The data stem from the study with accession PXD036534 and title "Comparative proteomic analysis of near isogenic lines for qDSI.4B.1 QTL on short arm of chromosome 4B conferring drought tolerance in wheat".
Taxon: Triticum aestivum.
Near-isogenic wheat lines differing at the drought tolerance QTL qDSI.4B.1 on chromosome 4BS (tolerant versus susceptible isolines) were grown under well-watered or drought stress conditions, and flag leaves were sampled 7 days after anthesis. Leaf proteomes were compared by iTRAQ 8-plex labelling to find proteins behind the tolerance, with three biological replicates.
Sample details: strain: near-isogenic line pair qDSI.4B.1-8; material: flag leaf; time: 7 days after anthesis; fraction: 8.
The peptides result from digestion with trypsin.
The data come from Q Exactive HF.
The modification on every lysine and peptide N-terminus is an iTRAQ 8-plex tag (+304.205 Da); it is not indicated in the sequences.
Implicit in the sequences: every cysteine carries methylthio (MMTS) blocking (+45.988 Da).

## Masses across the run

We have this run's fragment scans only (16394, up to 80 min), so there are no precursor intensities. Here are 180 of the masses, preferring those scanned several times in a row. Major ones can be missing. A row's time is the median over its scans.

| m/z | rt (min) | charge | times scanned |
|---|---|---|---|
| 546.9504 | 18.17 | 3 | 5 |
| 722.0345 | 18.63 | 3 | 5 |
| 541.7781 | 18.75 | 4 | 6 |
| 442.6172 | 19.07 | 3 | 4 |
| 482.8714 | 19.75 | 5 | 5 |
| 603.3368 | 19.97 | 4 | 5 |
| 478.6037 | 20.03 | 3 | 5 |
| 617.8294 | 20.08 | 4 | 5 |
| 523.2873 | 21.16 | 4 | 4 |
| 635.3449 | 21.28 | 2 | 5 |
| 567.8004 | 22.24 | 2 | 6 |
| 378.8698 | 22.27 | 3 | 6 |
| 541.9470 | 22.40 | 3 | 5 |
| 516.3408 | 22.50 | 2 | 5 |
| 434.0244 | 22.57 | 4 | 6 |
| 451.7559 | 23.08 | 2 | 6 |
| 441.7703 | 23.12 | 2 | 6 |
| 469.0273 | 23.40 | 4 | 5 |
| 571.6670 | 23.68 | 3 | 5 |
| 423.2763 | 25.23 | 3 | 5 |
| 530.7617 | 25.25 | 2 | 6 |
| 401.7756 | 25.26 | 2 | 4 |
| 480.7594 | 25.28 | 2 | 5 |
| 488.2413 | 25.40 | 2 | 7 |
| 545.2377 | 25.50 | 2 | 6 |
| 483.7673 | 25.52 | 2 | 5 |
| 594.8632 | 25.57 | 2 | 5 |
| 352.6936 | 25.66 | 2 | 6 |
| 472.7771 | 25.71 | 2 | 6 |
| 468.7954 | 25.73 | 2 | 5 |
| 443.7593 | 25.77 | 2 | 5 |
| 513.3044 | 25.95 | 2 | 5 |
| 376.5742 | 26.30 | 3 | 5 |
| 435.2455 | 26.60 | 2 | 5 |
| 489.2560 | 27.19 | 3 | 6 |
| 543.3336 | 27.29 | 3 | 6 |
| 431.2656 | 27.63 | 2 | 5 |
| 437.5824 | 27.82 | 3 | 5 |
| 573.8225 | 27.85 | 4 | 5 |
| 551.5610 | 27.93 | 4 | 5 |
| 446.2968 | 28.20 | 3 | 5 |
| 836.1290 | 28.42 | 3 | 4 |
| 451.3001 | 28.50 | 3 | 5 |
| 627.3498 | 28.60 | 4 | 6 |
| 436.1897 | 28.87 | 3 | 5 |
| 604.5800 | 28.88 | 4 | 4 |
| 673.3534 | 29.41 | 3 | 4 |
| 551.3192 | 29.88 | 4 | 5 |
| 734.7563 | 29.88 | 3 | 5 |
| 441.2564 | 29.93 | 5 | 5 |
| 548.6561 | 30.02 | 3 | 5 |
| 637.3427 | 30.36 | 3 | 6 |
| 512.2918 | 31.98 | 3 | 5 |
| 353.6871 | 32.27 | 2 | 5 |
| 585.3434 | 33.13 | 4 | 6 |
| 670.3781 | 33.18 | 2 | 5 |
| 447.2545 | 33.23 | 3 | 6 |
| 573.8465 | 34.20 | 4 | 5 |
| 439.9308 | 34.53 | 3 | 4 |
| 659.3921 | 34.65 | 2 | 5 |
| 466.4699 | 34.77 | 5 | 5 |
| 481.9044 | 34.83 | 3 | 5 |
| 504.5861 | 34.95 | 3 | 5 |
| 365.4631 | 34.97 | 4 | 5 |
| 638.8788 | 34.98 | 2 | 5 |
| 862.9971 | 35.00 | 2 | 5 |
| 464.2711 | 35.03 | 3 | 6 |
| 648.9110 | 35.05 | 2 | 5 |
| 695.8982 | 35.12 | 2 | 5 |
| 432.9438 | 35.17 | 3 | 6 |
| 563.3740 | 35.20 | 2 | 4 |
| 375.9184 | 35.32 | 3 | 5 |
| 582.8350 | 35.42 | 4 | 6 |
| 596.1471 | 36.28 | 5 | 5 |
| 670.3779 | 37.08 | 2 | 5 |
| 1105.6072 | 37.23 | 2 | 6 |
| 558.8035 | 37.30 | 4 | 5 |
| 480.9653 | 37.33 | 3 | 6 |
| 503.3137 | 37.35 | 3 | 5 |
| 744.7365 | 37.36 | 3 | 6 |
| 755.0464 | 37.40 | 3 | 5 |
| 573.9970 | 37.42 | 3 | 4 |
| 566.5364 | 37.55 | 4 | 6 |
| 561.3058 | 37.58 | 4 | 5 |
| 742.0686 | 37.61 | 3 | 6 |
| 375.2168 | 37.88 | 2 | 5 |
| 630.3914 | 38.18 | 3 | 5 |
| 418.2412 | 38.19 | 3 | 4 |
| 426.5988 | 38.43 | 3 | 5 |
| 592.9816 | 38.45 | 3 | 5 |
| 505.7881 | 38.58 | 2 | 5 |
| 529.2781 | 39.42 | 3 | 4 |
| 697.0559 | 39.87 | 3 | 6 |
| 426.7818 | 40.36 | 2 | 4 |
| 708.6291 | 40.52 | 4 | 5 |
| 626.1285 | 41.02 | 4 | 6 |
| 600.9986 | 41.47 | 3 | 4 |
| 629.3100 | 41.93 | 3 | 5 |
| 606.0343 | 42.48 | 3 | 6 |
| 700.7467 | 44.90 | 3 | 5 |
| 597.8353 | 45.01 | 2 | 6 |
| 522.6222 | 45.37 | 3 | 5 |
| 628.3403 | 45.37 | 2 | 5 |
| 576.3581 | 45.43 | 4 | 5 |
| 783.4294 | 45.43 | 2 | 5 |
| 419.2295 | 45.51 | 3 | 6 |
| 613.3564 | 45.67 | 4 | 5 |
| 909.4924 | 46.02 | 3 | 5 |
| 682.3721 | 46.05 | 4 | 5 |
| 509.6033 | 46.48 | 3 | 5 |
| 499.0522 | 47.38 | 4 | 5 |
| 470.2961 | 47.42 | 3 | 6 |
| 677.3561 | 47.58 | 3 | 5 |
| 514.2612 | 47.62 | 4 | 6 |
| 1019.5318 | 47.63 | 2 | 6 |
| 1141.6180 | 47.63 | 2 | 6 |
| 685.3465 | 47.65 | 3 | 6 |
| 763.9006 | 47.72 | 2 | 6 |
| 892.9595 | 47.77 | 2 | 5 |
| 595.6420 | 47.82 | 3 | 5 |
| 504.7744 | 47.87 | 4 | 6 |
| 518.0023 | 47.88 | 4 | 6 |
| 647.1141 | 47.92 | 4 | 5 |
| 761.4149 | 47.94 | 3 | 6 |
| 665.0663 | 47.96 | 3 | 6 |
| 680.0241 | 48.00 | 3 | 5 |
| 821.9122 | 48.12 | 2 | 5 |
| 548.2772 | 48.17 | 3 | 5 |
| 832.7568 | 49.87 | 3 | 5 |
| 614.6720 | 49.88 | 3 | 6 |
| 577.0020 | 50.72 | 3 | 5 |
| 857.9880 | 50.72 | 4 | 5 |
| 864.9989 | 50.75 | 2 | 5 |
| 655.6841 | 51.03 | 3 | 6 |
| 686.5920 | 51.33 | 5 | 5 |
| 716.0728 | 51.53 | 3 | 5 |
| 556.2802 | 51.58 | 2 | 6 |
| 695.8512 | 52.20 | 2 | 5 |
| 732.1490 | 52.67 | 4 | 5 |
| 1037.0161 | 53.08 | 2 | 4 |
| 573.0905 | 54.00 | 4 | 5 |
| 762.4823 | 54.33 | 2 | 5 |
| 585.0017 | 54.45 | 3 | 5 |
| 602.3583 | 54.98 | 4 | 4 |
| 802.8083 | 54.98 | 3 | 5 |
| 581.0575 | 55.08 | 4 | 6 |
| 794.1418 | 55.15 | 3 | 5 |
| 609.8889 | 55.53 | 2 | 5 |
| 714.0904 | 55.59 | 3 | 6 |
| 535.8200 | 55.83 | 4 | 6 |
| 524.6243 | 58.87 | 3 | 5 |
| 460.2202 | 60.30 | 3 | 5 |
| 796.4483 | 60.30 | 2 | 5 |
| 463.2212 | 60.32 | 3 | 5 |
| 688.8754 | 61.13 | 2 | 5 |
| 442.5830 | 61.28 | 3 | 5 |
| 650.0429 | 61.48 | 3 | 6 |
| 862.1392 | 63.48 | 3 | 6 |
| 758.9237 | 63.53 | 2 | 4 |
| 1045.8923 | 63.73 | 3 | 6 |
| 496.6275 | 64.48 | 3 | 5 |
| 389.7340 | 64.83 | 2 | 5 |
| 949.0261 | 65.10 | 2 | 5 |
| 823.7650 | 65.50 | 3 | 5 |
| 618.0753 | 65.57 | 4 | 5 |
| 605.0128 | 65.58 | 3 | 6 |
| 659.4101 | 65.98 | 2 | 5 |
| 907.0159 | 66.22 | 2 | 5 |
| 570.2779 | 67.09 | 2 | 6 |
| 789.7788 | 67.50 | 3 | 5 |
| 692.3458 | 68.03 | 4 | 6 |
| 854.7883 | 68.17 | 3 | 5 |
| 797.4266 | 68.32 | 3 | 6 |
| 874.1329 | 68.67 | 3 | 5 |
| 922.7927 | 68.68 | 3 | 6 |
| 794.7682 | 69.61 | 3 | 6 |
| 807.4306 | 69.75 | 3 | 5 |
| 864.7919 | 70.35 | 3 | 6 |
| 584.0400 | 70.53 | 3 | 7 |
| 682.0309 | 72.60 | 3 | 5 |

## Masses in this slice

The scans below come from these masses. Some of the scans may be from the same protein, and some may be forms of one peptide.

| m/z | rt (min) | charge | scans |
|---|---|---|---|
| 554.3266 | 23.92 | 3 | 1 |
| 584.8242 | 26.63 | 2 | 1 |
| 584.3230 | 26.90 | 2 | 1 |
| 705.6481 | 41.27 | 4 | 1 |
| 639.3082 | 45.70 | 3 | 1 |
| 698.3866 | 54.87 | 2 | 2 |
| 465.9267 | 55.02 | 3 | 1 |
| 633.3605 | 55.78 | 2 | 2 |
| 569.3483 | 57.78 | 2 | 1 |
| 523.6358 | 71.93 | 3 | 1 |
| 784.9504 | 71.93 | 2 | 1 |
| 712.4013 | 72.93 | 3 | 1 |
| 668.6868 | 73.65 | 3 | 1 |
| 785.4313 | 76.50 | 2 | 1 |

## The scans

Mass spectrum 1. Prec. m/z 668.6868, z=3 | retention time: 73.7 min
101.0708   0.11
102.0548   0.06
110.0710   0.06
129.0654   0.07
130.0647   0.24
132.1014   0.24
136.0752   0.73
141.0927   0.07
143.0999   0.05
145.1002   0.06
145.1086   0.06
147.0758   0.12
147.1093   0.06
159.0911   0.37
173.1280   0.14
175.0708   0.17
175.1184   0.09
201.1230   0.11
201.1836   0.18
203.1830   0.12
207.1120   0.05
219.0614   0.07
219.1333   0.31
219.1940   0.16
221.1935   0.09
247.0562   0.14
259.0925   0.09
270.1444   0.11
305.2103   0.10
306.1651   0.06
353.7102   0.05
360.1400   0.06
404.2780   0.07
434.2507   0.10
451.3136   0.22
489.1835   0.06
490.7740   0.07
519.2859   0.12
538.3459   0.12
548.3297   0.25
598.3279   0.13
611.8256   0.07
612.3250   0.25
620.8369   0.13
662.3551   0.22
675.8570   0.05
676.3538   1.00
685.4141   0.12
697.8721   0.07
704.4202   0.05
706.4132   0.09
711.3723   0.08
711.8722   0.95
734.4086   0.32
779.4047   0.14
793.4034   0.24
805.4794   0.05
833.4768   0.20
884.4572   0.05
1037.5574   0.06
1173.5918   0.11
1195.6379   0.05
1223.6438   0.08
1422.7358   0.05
Fragment ions: 132.1014 -> y1; 219.1333 -> y2; 306.1651 -> y3; 434.2507 -> b1; 490.7740 -> b5^2+; 1037.5574 -> b6; 519.2859 -> b6^2+; 1223.6438 -> b7; 612.3250 -> b7^2+; 676.3538 -> b8^2+; 1422.7358 -> b9; 711.8722 -> b9^2+; 793.4034 -> b10^2+; 201.1230 -> y2-18; 884.4572 -> b12-18^2+; 147.0758 -> int. SS-28; 175.0708 -> int. SS; 101.0708 -> Imm-Q; 102.0548 -> Imm-E; 136.0752 -> Imm-Y; 159.0911 -> Imm-W; 305.2103 -> intact tag
Candidate: EYRVQGWQAYLSSL (very high, 99%)
From: Uridine 5'-monophosphate synthase (LOC123072523, A0A9R1FQX6)

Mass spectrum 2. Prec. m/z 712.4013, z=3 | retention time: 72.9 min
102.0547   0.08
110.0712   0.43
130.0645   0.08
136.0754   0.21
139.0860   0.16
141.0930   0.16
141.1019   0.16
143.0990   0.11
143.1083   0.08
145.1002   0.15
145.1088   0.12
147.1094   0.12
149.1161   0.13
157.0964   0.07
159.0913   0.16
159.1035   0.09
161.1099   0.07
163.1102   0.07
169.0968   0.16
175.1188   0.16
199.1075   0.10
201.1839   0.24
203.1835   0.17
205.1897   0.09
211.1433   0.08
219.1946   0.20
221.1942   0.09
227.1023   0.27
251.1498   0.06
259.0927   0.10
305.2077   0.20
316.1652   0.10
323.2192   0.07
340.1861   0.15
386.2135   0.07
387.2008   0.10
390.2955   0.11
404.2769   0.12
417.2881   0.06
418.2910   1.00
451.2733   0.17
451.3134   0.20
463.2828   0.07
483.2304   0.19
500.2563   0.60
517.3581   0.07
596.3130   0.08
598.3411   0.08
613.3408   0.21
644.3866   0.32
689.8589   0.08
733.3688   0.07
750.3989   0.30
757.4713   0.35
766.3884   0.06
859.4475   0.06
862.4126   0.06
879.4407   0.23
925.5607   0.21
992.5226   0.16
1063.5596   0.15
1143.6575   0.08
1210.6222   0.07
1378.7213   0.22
Fragment ions: 500.2563 -> y4; 613.3408 -> y5; 750.3989 -> y6; 879.4407 -> y7; 992.5226 -> y8; 1063.5596 -> y9; 1210.6222 -> y10; 1378.7213 -> y12; 689.8589 -> y12^2+; 859.4475 -> y15^2+; 418.2910 -> b1; 644.3866 -> b3; 757.4713 -> b4; 925.5607 -> b6; 1143.6575 -> b8; 483.2304 -> y4-17; 596.3130 -> y5-17; 733.3688 -> y6-17; 862.4126 -> y7-17; 390.2955 -> a1; 141.1019 -> int. PA-28; 169.0968 -> int. PA; 199.1075 -> int. PE-28; 211.1433 -> int. LP; 227.1023 -> int. PE; 251.1498 -> int. HL; 316.1652 -> int. PAF; 340.1861 -> int. PEL; 387.2008 -> int. PAFA; 102.0547 -> Imm-E; 110.0712 -> Imm-H
Candidate: LPELPAFALEHLPNRN (very high, 99%)
From: Saccharopine dehydrogenase (NAD(+), L-glutamate-forming) (CFC21_084845, A0A9R1IC04)

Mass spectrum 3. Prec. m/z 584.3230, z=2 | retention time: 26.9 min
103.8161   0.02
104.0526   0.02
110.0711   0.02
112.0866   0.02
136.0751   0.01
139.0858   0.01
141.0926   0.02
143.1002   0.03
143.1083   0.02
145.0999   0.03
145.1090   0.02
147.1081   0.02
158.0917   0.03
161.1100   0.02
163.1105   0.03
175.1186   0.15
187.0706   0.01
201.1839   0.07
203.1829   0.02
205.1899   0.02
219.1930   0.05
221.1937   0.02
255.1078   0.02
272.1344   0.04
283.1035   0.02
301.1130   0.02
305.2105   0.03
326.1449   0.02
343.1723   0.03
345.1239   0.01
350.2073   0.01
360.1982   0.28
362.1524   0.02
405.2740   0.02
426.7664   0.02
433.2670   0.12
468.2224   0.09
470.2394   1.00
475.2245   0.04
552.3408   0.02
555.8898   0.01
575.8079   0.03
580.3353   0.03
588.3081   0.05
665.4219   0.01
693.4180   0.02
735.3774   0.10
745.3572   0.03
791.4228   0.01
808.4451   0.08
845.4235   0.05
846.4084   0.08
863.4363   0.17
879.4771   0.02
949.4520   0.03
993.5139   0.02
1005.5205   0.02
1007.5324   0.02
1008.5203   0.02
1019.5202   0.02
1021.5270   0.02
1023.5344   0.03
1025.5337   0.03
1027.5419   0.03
Fragment ions: 175.1186 -> y1; 360.1982 -> y3; 475.2245 -> y4; 588.3081 -> y5; 735.3774 -> y6; 433.2670 -> b1; 580.3353 -> b2; 693.4180 -> b3; 808.4451 -> b4; 879.4771 -> b5; 993.5139 -> b6; 158.0917 -> y1-17; 272.1344 -> y2-17; 343.1723 -> y3-17; 791.4228 -> b4-17; 405.2740 -> a1; 552.3408 -> a2; 665.4219 -> a3; 575.8079 -> prec-17^2+; 301.1130 -> int. DAN; 112.0866 -> Imm-R-17; 305.2105 -> intact tag
Candidate: QFLDANR (very high, 99%)
From: Uridine 5'-monophosphate synthase (LOC123072523, A0A9R1FQX6)

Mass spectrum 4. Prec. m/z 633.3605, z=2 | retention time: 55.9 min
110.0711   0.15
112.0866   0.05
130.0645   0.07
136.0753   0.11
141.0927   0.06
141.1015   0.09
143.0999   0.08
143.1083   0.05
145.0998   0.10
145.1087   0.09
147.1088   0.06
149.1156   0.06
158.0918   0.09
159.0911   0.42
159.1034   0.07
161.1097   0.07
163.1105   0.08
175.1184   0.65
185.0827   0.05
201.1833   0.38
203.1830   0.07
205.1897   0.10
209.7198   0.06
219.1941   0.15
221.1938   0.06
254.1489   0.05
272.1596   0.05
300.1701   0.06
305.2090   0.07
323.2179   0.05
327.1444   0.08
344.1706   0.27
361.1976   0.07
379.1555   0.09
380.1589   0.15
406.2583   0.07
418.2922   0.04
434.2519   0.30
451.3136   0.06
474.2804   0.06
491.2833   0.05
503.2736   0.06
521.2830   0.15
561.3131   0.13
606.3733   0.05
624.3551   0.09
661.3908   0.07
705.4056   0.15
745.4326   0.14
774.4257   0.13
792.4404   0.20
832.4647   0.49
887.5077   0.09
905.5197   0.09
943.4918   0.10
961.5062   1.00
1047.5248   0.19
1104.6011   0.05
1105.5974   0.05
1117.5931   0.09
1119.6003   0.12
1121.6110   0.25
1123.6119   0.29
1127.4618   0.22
Fragment ions: 175.1184 -> y1; 361.1976 -> y2; 474.2804 -> y3; 561.3131 -> y4; 745.4326 -> y6; 832.4647 -> y7; 434.2519 -> b1; 521.2830 -> b2; 705.4056 -> b4; 792.4404 -> b5; 905.5197 -> b6; 158.0918 -> y1-17; 344.1706 -> y2-17; 503.2736 -> b2-18; 774.4257 -> b5-18; 887.5077 -> b6-18; 406.2583 -> a1; 606.3733 -> a3; 624.3551 -> prec-18^2+; 254.1489 -> int. SLA-18; 272.1596 -> int. SLA; 300.1701 -> int. LW; 112.0866 -> Imm-R-17; 159.0911 -> Imm-W; 305.2090 -> intact tag
Candidate: ESLASLWR (very high, 99%)
From: Alpha/beta hydrolase fold-3 domain-containing protein (CFC21_073962, A0A9R1KVS3)

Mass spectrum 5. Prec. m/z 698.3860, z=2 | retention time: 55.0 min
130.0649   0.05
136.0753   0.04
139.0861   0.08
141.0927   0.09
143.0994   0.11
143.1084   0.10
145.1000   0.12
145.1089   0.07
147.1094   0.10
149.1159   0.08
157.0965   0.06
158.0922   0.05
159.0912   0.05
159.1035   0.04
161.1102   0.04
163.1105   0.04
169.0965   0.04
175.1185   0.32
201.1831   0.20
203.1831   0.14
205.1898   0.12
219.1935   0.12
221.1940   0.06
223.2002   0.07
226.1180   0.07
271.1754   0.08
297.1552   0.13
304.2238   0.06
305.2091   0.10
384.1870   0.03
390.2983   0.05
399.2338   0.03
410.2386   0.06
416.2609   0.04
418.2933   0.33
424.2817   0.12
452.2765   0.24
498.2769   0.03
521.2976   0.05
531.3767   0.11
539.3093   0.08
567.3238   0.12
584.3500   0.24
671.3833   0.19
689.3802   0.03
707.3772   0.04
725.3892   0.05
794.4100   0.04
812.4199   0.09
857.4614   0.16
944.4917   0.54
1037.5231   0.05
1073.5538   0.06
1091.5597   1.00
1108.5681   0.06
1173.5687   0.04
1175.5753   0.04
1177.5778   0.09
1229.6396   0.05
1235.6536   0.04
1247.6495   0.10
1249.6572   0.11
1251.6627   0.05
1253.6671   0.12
Fragment ions: 175.1185 -> y1; 416.2609 -> y4; 584.3500 -> y6; 671.3833 -> y7; 857.4614 -> y8; 944.4917 -> y9; 452.2765 -> b1; 539.3093 -> b2; 725.3892 -> b3; 812.4199 -> b4; 1037.5231 -> b7; 1108.5681 -> b8; 158.0922 -> y1-17; 271.1754 -> y2-17; 399.2338 -> y4-17; 567.3238 -> y6-17; 521.2976 -> b2-18; 707.3772 -> b3-18; 794.4100 -> b4-18; 424.2817 -> a1; 689.3802 -> prec-18^2+; 226.1180 -> int. PAG; 297.1552 -> int. PAGA; 410.2386 -> int. PAGAI; 159.0912 -> Imm-W; 305.2091 -> intact tag
Candidate: FSWSPAGAIR (very high, 99%)
From: Saccharopine dehydrogenase (NAD(+), L-glutamate-forming) (CFC21_084845, A0A9R1IC04)

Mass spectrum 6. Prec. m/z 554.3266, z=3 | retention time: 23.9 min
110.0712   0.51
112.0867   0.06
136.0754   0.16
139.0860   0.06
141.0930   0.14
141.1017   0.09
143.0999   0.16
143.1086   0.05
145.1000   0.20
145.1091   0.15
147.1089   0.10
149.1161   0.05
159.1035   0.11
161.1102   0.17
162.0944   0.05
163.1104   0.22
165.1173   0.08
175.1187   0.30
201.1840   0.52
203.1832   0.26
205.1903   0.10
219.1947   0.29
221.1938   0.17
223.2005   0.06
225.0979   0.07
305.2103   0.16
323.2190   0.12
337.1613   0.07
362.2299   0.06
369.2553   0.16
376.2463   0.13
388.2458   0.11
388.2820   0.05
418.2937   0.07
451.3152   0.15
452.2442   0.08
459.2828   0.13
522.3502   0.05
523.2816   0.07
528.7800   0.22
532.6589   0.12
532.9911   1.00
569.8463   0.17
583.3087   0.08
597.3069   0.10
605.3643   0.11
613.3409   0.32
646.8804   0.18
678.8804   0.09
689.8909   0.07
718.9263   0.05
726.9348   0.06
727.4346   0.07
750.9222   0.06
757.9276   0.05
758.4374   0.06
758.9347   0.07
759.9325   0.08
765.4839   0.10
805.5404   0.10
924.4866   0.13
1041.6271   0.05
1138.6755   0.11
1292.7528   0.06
Fragment ions: 175.1187 -> y1; 765.4839 -> y4; 1041.6271 -> y6; 1138.6755 -> y7; 569.8463 -> y7^2+; 605.3643 -> y8^2+; 452.2442 -> b1; 523.2816 -> b2; 459.2828 -> b2-64; 532.9911 -> prec-64^3+; 112.0867 -> Imm-R-17; 136.0754 -> Imm-Y; 305.2103 -> intact tag
Candidate: M(+15.99)APYISAKR (high, 90%)
From: Small ribosomal subunit protein uS2c (rps2, P17933)

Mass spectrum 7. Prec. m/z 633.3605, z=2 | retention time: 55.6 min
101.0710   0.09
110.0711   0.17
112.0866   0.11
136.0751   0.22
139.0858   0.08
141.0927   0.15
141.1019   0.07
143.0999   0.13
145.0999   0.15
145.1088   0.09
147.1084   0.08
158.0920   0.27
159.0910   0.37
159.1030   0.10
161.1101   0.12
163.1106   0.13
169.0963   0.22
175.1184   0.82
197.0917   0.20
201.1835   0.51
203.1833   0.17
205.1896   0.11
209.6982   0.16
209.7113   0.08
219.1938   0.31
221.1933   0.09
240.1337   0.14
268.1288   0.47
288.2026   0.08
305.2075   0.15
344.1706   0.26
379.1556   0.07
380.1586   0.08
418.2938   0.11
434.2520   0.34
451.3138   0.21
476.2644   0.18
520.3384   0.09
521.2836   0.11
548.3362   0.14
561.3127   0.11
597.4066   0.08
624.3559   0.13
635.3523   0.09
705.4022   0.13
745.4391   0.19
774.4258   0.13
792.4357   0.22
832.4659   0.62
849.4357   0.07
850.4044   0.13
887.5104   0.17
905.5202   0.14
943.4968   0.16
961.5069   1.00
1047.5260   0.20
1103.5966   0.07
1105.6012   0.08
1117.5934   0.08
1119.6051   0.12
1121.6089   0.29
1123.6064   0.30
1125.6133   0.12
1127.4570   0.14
Same precursor as scan 4 and at about the same time. Recurring here: scan 4's b2, b4, b5, b6, y1, y4, y6 and y7.
Fragment ions: 175.1184 -> y1; 561.3127 -> y4; 745.4391 -> y6; 832.4659 -> y7; 434.2520 -> b1; 521.2836 -> b2; 705.4022 -> b4; 792.4357 -> b5; 905.5202 -> b6; 158.0920 -> y1-17; 344.1706 -> y2-17; 774.4258 -> b5-18; 887.5104 -> b6-18; 624.3559 -> prec-18^2+; 112.0866 -> Imm-R-17; 159.0910 -> Imm-W
Candidate: ESLASLWR (very high, 99%)
From: Alpha/beta hydrolase fold-3 domain-containing protein (CFC21_073962, A0A9R1KVS3)

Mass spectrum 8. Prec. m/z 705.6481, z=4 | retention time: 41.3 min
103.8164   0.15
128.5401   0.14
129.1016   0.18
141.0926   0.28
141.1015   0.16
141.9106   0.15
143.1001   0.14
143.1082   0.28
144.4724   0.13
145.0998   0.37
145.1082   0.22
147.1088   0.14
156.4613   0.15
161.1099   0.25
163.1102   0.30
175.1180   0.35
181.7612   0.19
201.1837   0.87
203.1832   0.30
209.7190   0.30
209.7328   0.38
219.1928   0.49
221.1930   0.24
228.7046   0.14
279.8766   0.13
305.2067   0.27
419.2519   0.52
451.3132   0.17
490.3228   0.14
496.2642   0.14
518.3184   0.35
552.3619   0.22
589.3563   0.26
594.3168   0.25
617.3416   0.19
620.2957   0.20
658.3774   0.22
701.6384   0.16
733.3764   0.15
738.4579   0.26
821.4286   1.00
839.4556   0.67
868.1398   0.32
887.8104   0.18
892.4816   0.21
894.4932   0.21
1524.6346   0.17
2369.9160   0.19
Fragment ions: none
Candidate: no reliable match

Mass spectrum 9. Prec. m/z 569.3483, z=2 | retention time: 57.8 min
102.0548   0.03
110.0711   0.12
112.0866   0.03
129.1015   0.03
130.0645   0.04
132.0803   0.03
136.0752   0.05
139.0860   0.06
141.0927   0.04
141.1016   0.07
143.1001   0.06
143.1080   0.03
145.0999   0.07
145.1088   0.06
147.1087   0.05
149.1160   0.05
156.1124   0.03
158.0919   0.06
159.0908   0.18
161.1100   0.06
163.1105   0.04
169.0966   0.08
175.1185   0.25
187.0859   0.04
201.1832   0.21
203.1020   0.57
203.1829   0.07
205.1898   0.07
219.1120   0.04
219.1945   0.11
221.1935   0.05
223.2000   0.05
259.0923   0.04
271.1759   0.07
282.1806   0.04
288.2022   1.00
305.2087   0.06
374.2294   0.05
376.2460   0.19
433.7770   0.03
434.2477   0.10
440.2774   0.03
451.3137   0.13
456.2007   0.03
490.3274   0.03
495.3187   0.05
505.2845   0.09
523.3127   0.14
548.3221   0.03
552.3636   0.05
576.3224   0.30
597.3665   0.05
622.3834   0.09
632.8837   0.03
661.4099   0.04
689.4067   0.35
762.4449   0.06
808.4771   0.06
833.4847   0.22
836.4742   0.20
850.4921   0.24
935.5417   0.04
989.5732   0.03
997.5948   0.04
Fragment ions: 175.1185 -> y1; 288.2022 -> y2; 762.4449 -> y6; 376.2460 -> b1; 523.3127 -> b2; 622.3834 -> b3; 850.4921 -> b5; 158.0919 -> y1-17; 271.1759 -> y2-17; 597.3665 -> y5-18; 495.3187 -> a2; 112.0866 -> Imm-R-17; 305.2087 -> intact tag
Candidate: AFVLDLR (low, 60%); else something unlisted (low, 40%)
From: PDZ domain-containing protein (LOC123122576, A0A3B6MVF8), if the peptide is right

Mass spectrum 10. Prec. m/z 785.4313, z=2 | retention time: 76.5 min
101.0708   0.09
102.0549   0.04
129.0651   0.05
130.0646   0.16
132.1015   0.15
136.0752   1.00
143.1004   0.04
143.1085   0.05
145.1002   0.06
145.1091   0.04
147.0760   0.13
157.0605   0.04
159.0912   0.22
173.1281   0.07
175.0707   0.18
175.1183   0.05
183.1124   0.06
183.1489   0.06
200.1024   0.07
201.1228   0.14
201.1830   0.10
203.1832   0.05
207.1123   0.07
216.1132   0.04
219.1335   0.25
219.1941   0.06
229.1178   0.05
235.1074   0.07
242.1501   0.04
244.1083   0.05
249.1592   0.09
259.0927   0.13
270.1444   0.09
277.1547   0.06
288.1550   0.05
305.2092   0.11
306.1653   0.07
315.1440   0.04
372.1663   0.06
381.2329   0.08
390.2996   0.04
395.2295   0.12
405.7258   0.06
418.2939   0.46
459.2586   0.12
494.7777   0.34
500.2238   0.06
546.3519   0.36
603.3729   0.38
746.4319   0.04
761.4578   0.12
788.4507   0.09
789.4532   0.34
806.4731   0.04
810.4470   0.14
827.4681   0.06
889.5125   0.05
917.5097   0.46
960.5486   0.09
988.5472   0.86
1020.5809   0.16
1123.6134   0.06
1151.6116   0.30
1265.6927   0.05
Fragment ions: 132.1015 -> y1; 219.1335 -> y2; 306.1653 -> y3; 418.2939 -> b1; 546.3519 -> b2; 603.3729 -> b3; 789.4532 -> b4; 917.5097 -> b5; 988.5472 -> b6; 1151.6116 -> b7; 201.1228 -> y2-18; 288.1550 -> y3-18; 390.2996 -> a1; 761.4578 -> a4; 889.5125 -> a5; 960.5486 -> a6; 1123.6134 -> a7; 147.0760 -> int. SS-28; 157.0605 -> int. SS-18; 175.0707 -> int. SS; 200.1024 -> int. QA; 207.1123 -> int. AY-28; 216.1132 -> int. GW-28; 235.1074 -> int. AY; 244.1083 -> int. GW; 249.1592 -> int. YL-28; 277.1547 -> int. YL; 315.1440 -> int. WQ; 372.1663 -> int. QGW; 500.2238 -> int. QGWQ; 101.0708 -> Imm-Q; 136.0752 -> Imm-Y; 159.0912 -> Imm-W; 305.2092 -> intact tag
Candidate: IQGWQAYLSSL (very high, 99%)
From: a variant or close relative of Uridine 5'-monophosphate synthase (LOC123072523, A0A9R1FQX6)

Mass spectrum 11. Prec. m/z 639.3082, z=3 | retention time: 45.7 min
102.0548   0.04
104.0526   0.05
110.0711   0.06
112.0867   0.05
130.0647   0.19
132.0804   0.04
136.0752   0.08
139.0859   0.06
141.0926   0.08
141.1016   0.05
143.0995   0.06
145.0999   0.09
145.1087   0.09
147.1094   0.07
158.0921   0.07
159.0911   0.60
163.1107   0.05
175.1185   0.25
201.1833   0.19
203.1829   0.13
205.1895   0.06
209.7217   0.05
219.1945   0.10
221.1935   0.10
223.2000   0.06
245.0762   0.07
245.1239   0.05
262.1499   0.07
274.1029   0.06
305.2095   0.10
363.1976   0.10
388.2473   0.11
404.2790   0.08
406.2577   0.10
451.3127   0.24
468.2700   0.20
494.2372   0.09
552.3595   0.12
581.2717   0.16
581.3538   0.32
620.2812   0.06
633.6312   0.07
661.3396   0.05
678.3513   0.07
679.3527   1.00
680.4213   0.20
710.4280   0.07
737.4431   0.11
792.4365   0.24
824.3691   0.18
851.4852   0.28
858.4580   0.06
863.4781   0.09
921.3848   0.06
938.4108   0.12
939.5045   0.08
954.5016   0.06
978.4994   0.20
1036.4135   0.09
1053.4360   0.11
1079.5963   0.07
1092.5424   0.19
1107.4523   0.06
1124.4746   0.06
Fragment ions: 175.1185 -> y1; 262.1499 -> y2; 363.1976 -> y3; 494.2372 -> y4; 581.2717 -> y5; 824.3691 -> y7; 938.4108 -> y8; 1053.4360 -> y9; 1124.4746 -> y10; 406.2577 -> b1; 679.3527 -> b4; 792.4365 -> b5; 863.4781 -> b6; 978.4994 -> b7; 1092.5424 -> b8; 158.0921 -> y1-17; 245.1239 -> y2-17; 620.2812 -> y6-18; 921.3848 -> y8-17; 1036.4135 -> y9-17; 1107.4523 -> y10-17; 661.3396 -> b4-18; 633.6312 -> prec-17^3+; 274.1029 -> int. TGD; 104.0526 -> Imm-M; 112.0867 -> Imm-R-17; 159.0911 -> Imm-W; 305.2095 -> intact tag
Candidate: TTGDIADNWGSMTSR (very high, 99%)
From: Alpha-galactosidase (LOC123046929, A0A3B5XYP8)

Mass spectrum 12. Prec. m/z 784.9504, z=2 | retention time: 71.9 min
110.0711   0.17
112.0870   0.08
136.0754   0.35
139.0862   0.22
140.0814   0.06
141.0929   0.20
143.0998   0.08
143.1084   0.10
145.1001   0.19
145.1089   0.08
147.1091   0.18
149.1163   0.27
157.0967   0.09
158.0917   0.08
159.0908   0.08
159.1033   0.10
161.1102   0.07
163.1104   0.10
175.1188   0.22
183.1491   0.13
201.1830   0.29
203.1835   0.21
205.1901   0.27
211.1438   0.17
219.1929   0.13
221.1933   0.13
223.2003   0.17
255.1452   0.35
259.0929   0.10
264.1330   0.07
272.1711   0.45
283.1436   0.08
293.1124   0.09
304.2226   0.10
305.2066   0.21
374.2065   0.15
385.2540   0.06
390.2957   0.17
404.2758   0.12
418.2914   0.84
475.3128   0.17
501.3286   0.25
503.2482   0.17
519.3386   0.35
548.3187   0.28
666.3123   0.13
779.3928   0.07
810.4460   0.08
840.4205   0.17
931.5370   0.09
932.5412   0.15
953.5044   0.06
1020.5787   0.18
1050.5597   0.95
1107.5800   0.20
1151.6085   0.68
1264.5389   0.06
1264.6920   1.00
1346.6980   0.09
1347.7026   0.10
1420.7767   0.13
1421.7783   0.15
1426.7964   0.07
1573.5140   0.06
Fragment ions: 175.1188 -> y1; 272.1711 -> y2; 385.2540 -> y3; 548.3187 -> y4; 840.4205 -> y6; 953.5044 -> y7; 1050.5597 -> y8; 1151.6085 -> y9; 418.2914 -> b1; 519.3386 -> b2; 158.0917 -> y1-17; 255.1452 -> y2-17; 501.3286 -> b2-18; 390.2957 -> a1; 183.1491 -> int. PL-28; 211.1438 -> int. PL; 293.1124 -> int. YE; 374.2065 -> int. PLY; 503.2482 -> int. PLYE; 666.3123 -> int. PLYEY; 779.3928 -> int. PLYEYI; 112.0870 -> Imm-R-17; 136.0754 -> Imm-Y
Candidate: LTPLYEYIPR (very high, 99%)
From: Saccharopine dehydrogenase (NAD(+), L-glutamate-forming) (CFC21_084845, A0A9R1IC04)

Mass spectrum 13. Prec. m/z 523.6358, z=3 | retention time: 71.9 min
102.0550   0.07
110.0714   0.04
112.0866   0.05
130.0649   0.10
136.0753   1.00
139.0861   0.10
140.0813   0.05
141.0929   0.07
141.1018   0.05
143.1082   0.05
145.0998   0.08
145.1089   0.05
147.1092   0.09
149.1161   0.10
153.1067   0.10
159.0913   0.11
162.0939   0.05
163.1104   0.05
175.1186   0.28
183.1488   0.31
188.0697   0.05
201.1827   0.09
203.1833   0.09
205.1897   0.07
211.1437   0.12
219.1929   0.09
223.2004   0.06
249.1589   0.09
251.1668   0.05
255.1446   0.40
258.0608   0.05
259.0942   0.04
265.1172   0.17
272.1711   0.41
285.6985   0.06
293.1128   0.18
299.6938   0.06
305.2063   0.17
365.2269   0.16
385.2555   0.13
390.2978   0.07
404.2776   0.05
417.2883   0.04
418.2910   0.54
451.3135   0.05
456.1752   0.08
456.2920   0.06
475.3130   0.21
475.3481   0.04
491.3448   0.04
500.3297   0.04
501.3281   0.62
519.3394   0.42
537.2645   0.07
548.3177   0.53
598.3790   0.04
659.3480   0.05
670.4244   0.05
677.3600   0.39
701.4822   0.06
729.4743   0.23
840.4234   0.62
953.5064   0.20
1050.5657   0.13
Same neutral mass as scan 12, in a different charge state and at about the same time. The peaks in common include that scan's b2, y1, y2, y3, y4, y6, y7 and y8.
Fragment ions: 175.1186 -> y1; 272.1711 -> y2; 385.2555 -> y3; 548.3177 -> y4; 677.3600 -> y5; 840.4234 -> y6; 953.5064 -> y7; 1050.5657 -> y8; 418.2910 -> b1; 519.3394 -> b2; 729.4743 -> b4; 255.1446 -> y2-17; 659.3480 -> y5-18; 501.3281 -> b2-18; 598.3790 -> b3-18; 390.2978 -> a1; 491.3448 -> a2; 701.4822 -> a4; 183.1488 -> int. PL-28; 211.1437 -> int. PL; 265.1172 -> int. YE-28; 293.1128 -> int. YE; 456.1752 -> int. YEY; 102.0550 -> Imm-E; 112.0866 -> Imm-R-17; 136.0753 -> Imm-Y
Candidate: LTPLYEYIPR (very high, 99%)
From: Saccharopine dehydrogenase (NAD(+), L-glutamate-forming) (CFC21_084845, A0A9R1IC04)

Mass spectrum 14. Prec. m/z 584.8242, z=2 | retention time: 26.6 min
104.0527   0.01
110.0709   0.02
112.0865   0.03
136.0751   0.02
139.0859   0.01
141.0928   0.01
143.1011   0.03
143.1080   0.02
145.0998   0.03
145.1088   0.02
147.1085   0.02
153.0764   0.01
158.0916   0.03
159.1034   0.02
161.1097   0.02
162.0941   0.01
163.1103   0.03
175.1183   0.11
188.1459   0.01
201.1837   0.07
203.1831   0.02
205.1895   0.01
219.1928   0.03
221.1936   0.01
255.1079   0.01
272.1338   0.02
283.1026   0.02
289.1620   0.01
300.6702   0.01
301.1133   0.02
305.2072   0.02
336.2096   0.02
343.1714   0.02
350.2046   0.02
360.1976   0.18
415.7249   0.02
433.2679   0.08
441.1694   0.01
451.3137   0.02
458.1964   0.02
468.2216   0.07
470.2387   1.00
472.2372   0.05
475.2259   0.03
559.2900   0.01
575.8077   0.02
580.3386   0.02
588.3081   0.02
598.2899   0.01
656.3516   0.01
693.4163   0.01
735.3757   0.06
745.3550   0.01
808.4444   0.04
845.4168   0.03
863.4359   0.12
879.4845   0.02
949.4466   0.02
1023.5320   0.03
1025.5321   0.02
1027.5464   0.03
Fragment ions: 175.1183 -> y1; 289.1620 -> y2; 360.1976 -> y3; 475.2259 -> y4; 588.3081 -> y5; 735.3757 -> y6; 433.2679 -> b1; 580.3386 -> b2; 693.4163 -> b3; 808.4444 -> b4; 879.4845 -> b5; 158.0916 -> y1-17; 272.1338 -> y2-17; 343.1714 -> y3-17; 458.1964 -> y4-17; 575.8077 -> prec-17^2+; 301.1133 -> int. DAN; 112.0865 -> Imm-R-17
Candidate: QFLDANR as its M+1 isotope (very high, 99%)
From: Uridine 5'-monophosphate synthase (LOC123072523, A0A9R1FQX6)

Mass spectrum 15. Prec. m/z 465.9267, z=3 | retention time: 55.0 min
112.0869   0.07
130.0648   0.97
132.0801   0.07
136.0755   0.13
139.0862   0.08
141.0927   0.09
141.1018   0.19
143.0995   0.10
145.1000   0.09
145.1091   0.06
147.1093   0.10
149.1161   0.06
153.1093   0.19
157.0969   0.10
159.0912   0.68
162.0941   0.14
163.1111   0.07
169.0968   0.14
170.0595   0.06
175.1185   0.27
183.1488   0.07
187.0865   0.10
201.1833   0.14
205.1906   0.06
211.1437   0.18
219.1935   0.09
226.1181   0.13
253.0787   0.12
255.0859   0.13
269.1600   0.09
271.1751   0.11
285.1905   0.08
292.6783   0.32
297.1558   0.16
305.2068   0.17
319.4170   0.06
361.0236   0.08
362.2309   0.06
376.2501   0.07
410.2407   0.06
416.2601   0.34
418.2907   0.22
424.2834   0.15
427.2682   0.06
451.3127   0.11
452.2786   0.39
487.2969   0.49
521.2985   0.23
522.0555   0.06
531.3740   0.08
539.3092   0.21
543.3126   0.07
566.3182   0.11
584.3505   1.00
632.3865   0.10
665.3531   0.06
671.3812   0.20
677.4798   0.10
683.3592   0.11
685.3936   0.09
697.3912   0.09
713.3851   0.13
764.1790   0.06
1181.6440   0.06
Same neutral mass as scan 5, in a different charge state and at about the same time. The peaks in common include scan 5's b1, b2, y1, y4, y6 and y7.
Fragment ions: 175.1185 -> y1; 416.2601 -> y4; 487.2969 -> y5; 584.3505 -> y6; 292.6783 -> y6^2+; 671.3812 -> y7; 452.2786 -> b1; 539.3092 -> b2; 271.1751 -> y2-17; 521.2985 -> b2-18; 424.2834 -> a1; 697.3912 -> a3; 141.1018 -> int. PA-28; 169.0968 -> int. PA; 226.1181 -> int. PAG; 297.1558 -> int. PAGA; 410.2407 -> int. PAGAI; 112.0869 -> Imm-R-17; 159.0912 -> Imm-W
Candidate: FSWSPAGAIR (very high, 99%)
From: Saccharopine dehydrogenase (NAD(+), L-glutamate-forming) (CFC21_084845, A0A9R1IC04)

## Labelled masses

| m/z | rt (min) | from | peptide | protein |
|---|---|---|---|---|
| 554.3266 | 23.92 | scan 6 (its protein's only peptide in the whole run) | M(+15.99)APYISAKR | rps2 (rests on one peptide) |
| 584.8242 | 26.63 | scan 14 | QFLDANR as its M+1 isotope | Uridine 5'-monophosphate synthase (A0A9R1FQX6) |
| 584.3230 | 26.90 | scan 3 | QFLDANR | Uridine 5'-monophosphate synthase (A0A9R1FQX6) |
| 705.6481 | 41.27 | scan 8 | unknown | - |
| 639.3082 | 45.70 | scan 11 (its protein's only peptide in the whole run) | TTGDIADNWGSMTSR | Alpha-galactosidase (A0A3B5XYP8) (rests on one peptide) |
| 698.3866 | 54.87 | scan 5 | FSWSPAGAIR | Saccharopine dehydrogenase (NAD(+), L-glutamate-forming) (A0A9R1IC04) |
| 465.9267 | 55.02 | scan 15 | FSWSPAGAIR | Saccharopine dehydrogenase (NAD(+), L-glutamate-forming) (A0A9R1IC04) |
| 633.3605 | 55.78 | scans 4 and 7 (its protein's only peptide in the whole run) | ESLASLWR | Alpha/beta hydrolase fold-3 domain-containing protein (A0A9R1KVS3) (rests on one peptide) |
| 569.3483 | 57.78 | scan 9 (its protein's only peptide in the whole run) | AFVLDLR (uncertain) | PDZ domain-containing protein (A0A3B6MVF8), if the peptide is right (rests on one peptide) |
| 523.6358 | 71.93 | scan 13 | LTPLYEYIPR | Saccharopine dehydrogenase (NAD(+), L-glutamate-forming) (A0A9R1IC04) |
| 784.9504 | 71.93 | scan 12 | LTPLYEYIPR | Saccharopine dehydrogenase (NAD(+), L-glutamate-forming) (A0A9R1IC04) |
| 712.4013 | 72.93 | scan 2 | LPELPAFALEHLPNRN | Saccharopine dehydrogenase (NAD(+), L-glutamate-forming) (A0A9R1IC04) |
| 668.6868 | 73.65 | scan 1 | EYRVQGWQAYLSSL | Uridine 5'-monophosphate synthase (A0A9R1FQX6) |
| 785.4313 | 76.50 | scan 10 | IQGWQAYLSSL | a variant or close relative of Uridine 5'-monophosphate synthase (A0A9R1FQX6) |

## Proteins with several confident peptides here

- Scans 1, 3, 10 and 14: 3 peptides of Uridine 5'-monophosphate synthase (LOC123072523, A0A9R1FQX6) or of its close relatives.
- Scans 2, 5, 12, 13 and 15: 3 peptides of Saccharopine dehydrogenase (NAD(+), L-glutamate-forming) (CFC21_084845, A0A9R1IC04). These scans cover residues 446-455, 763-772 and 803-818 of its 1061 residues.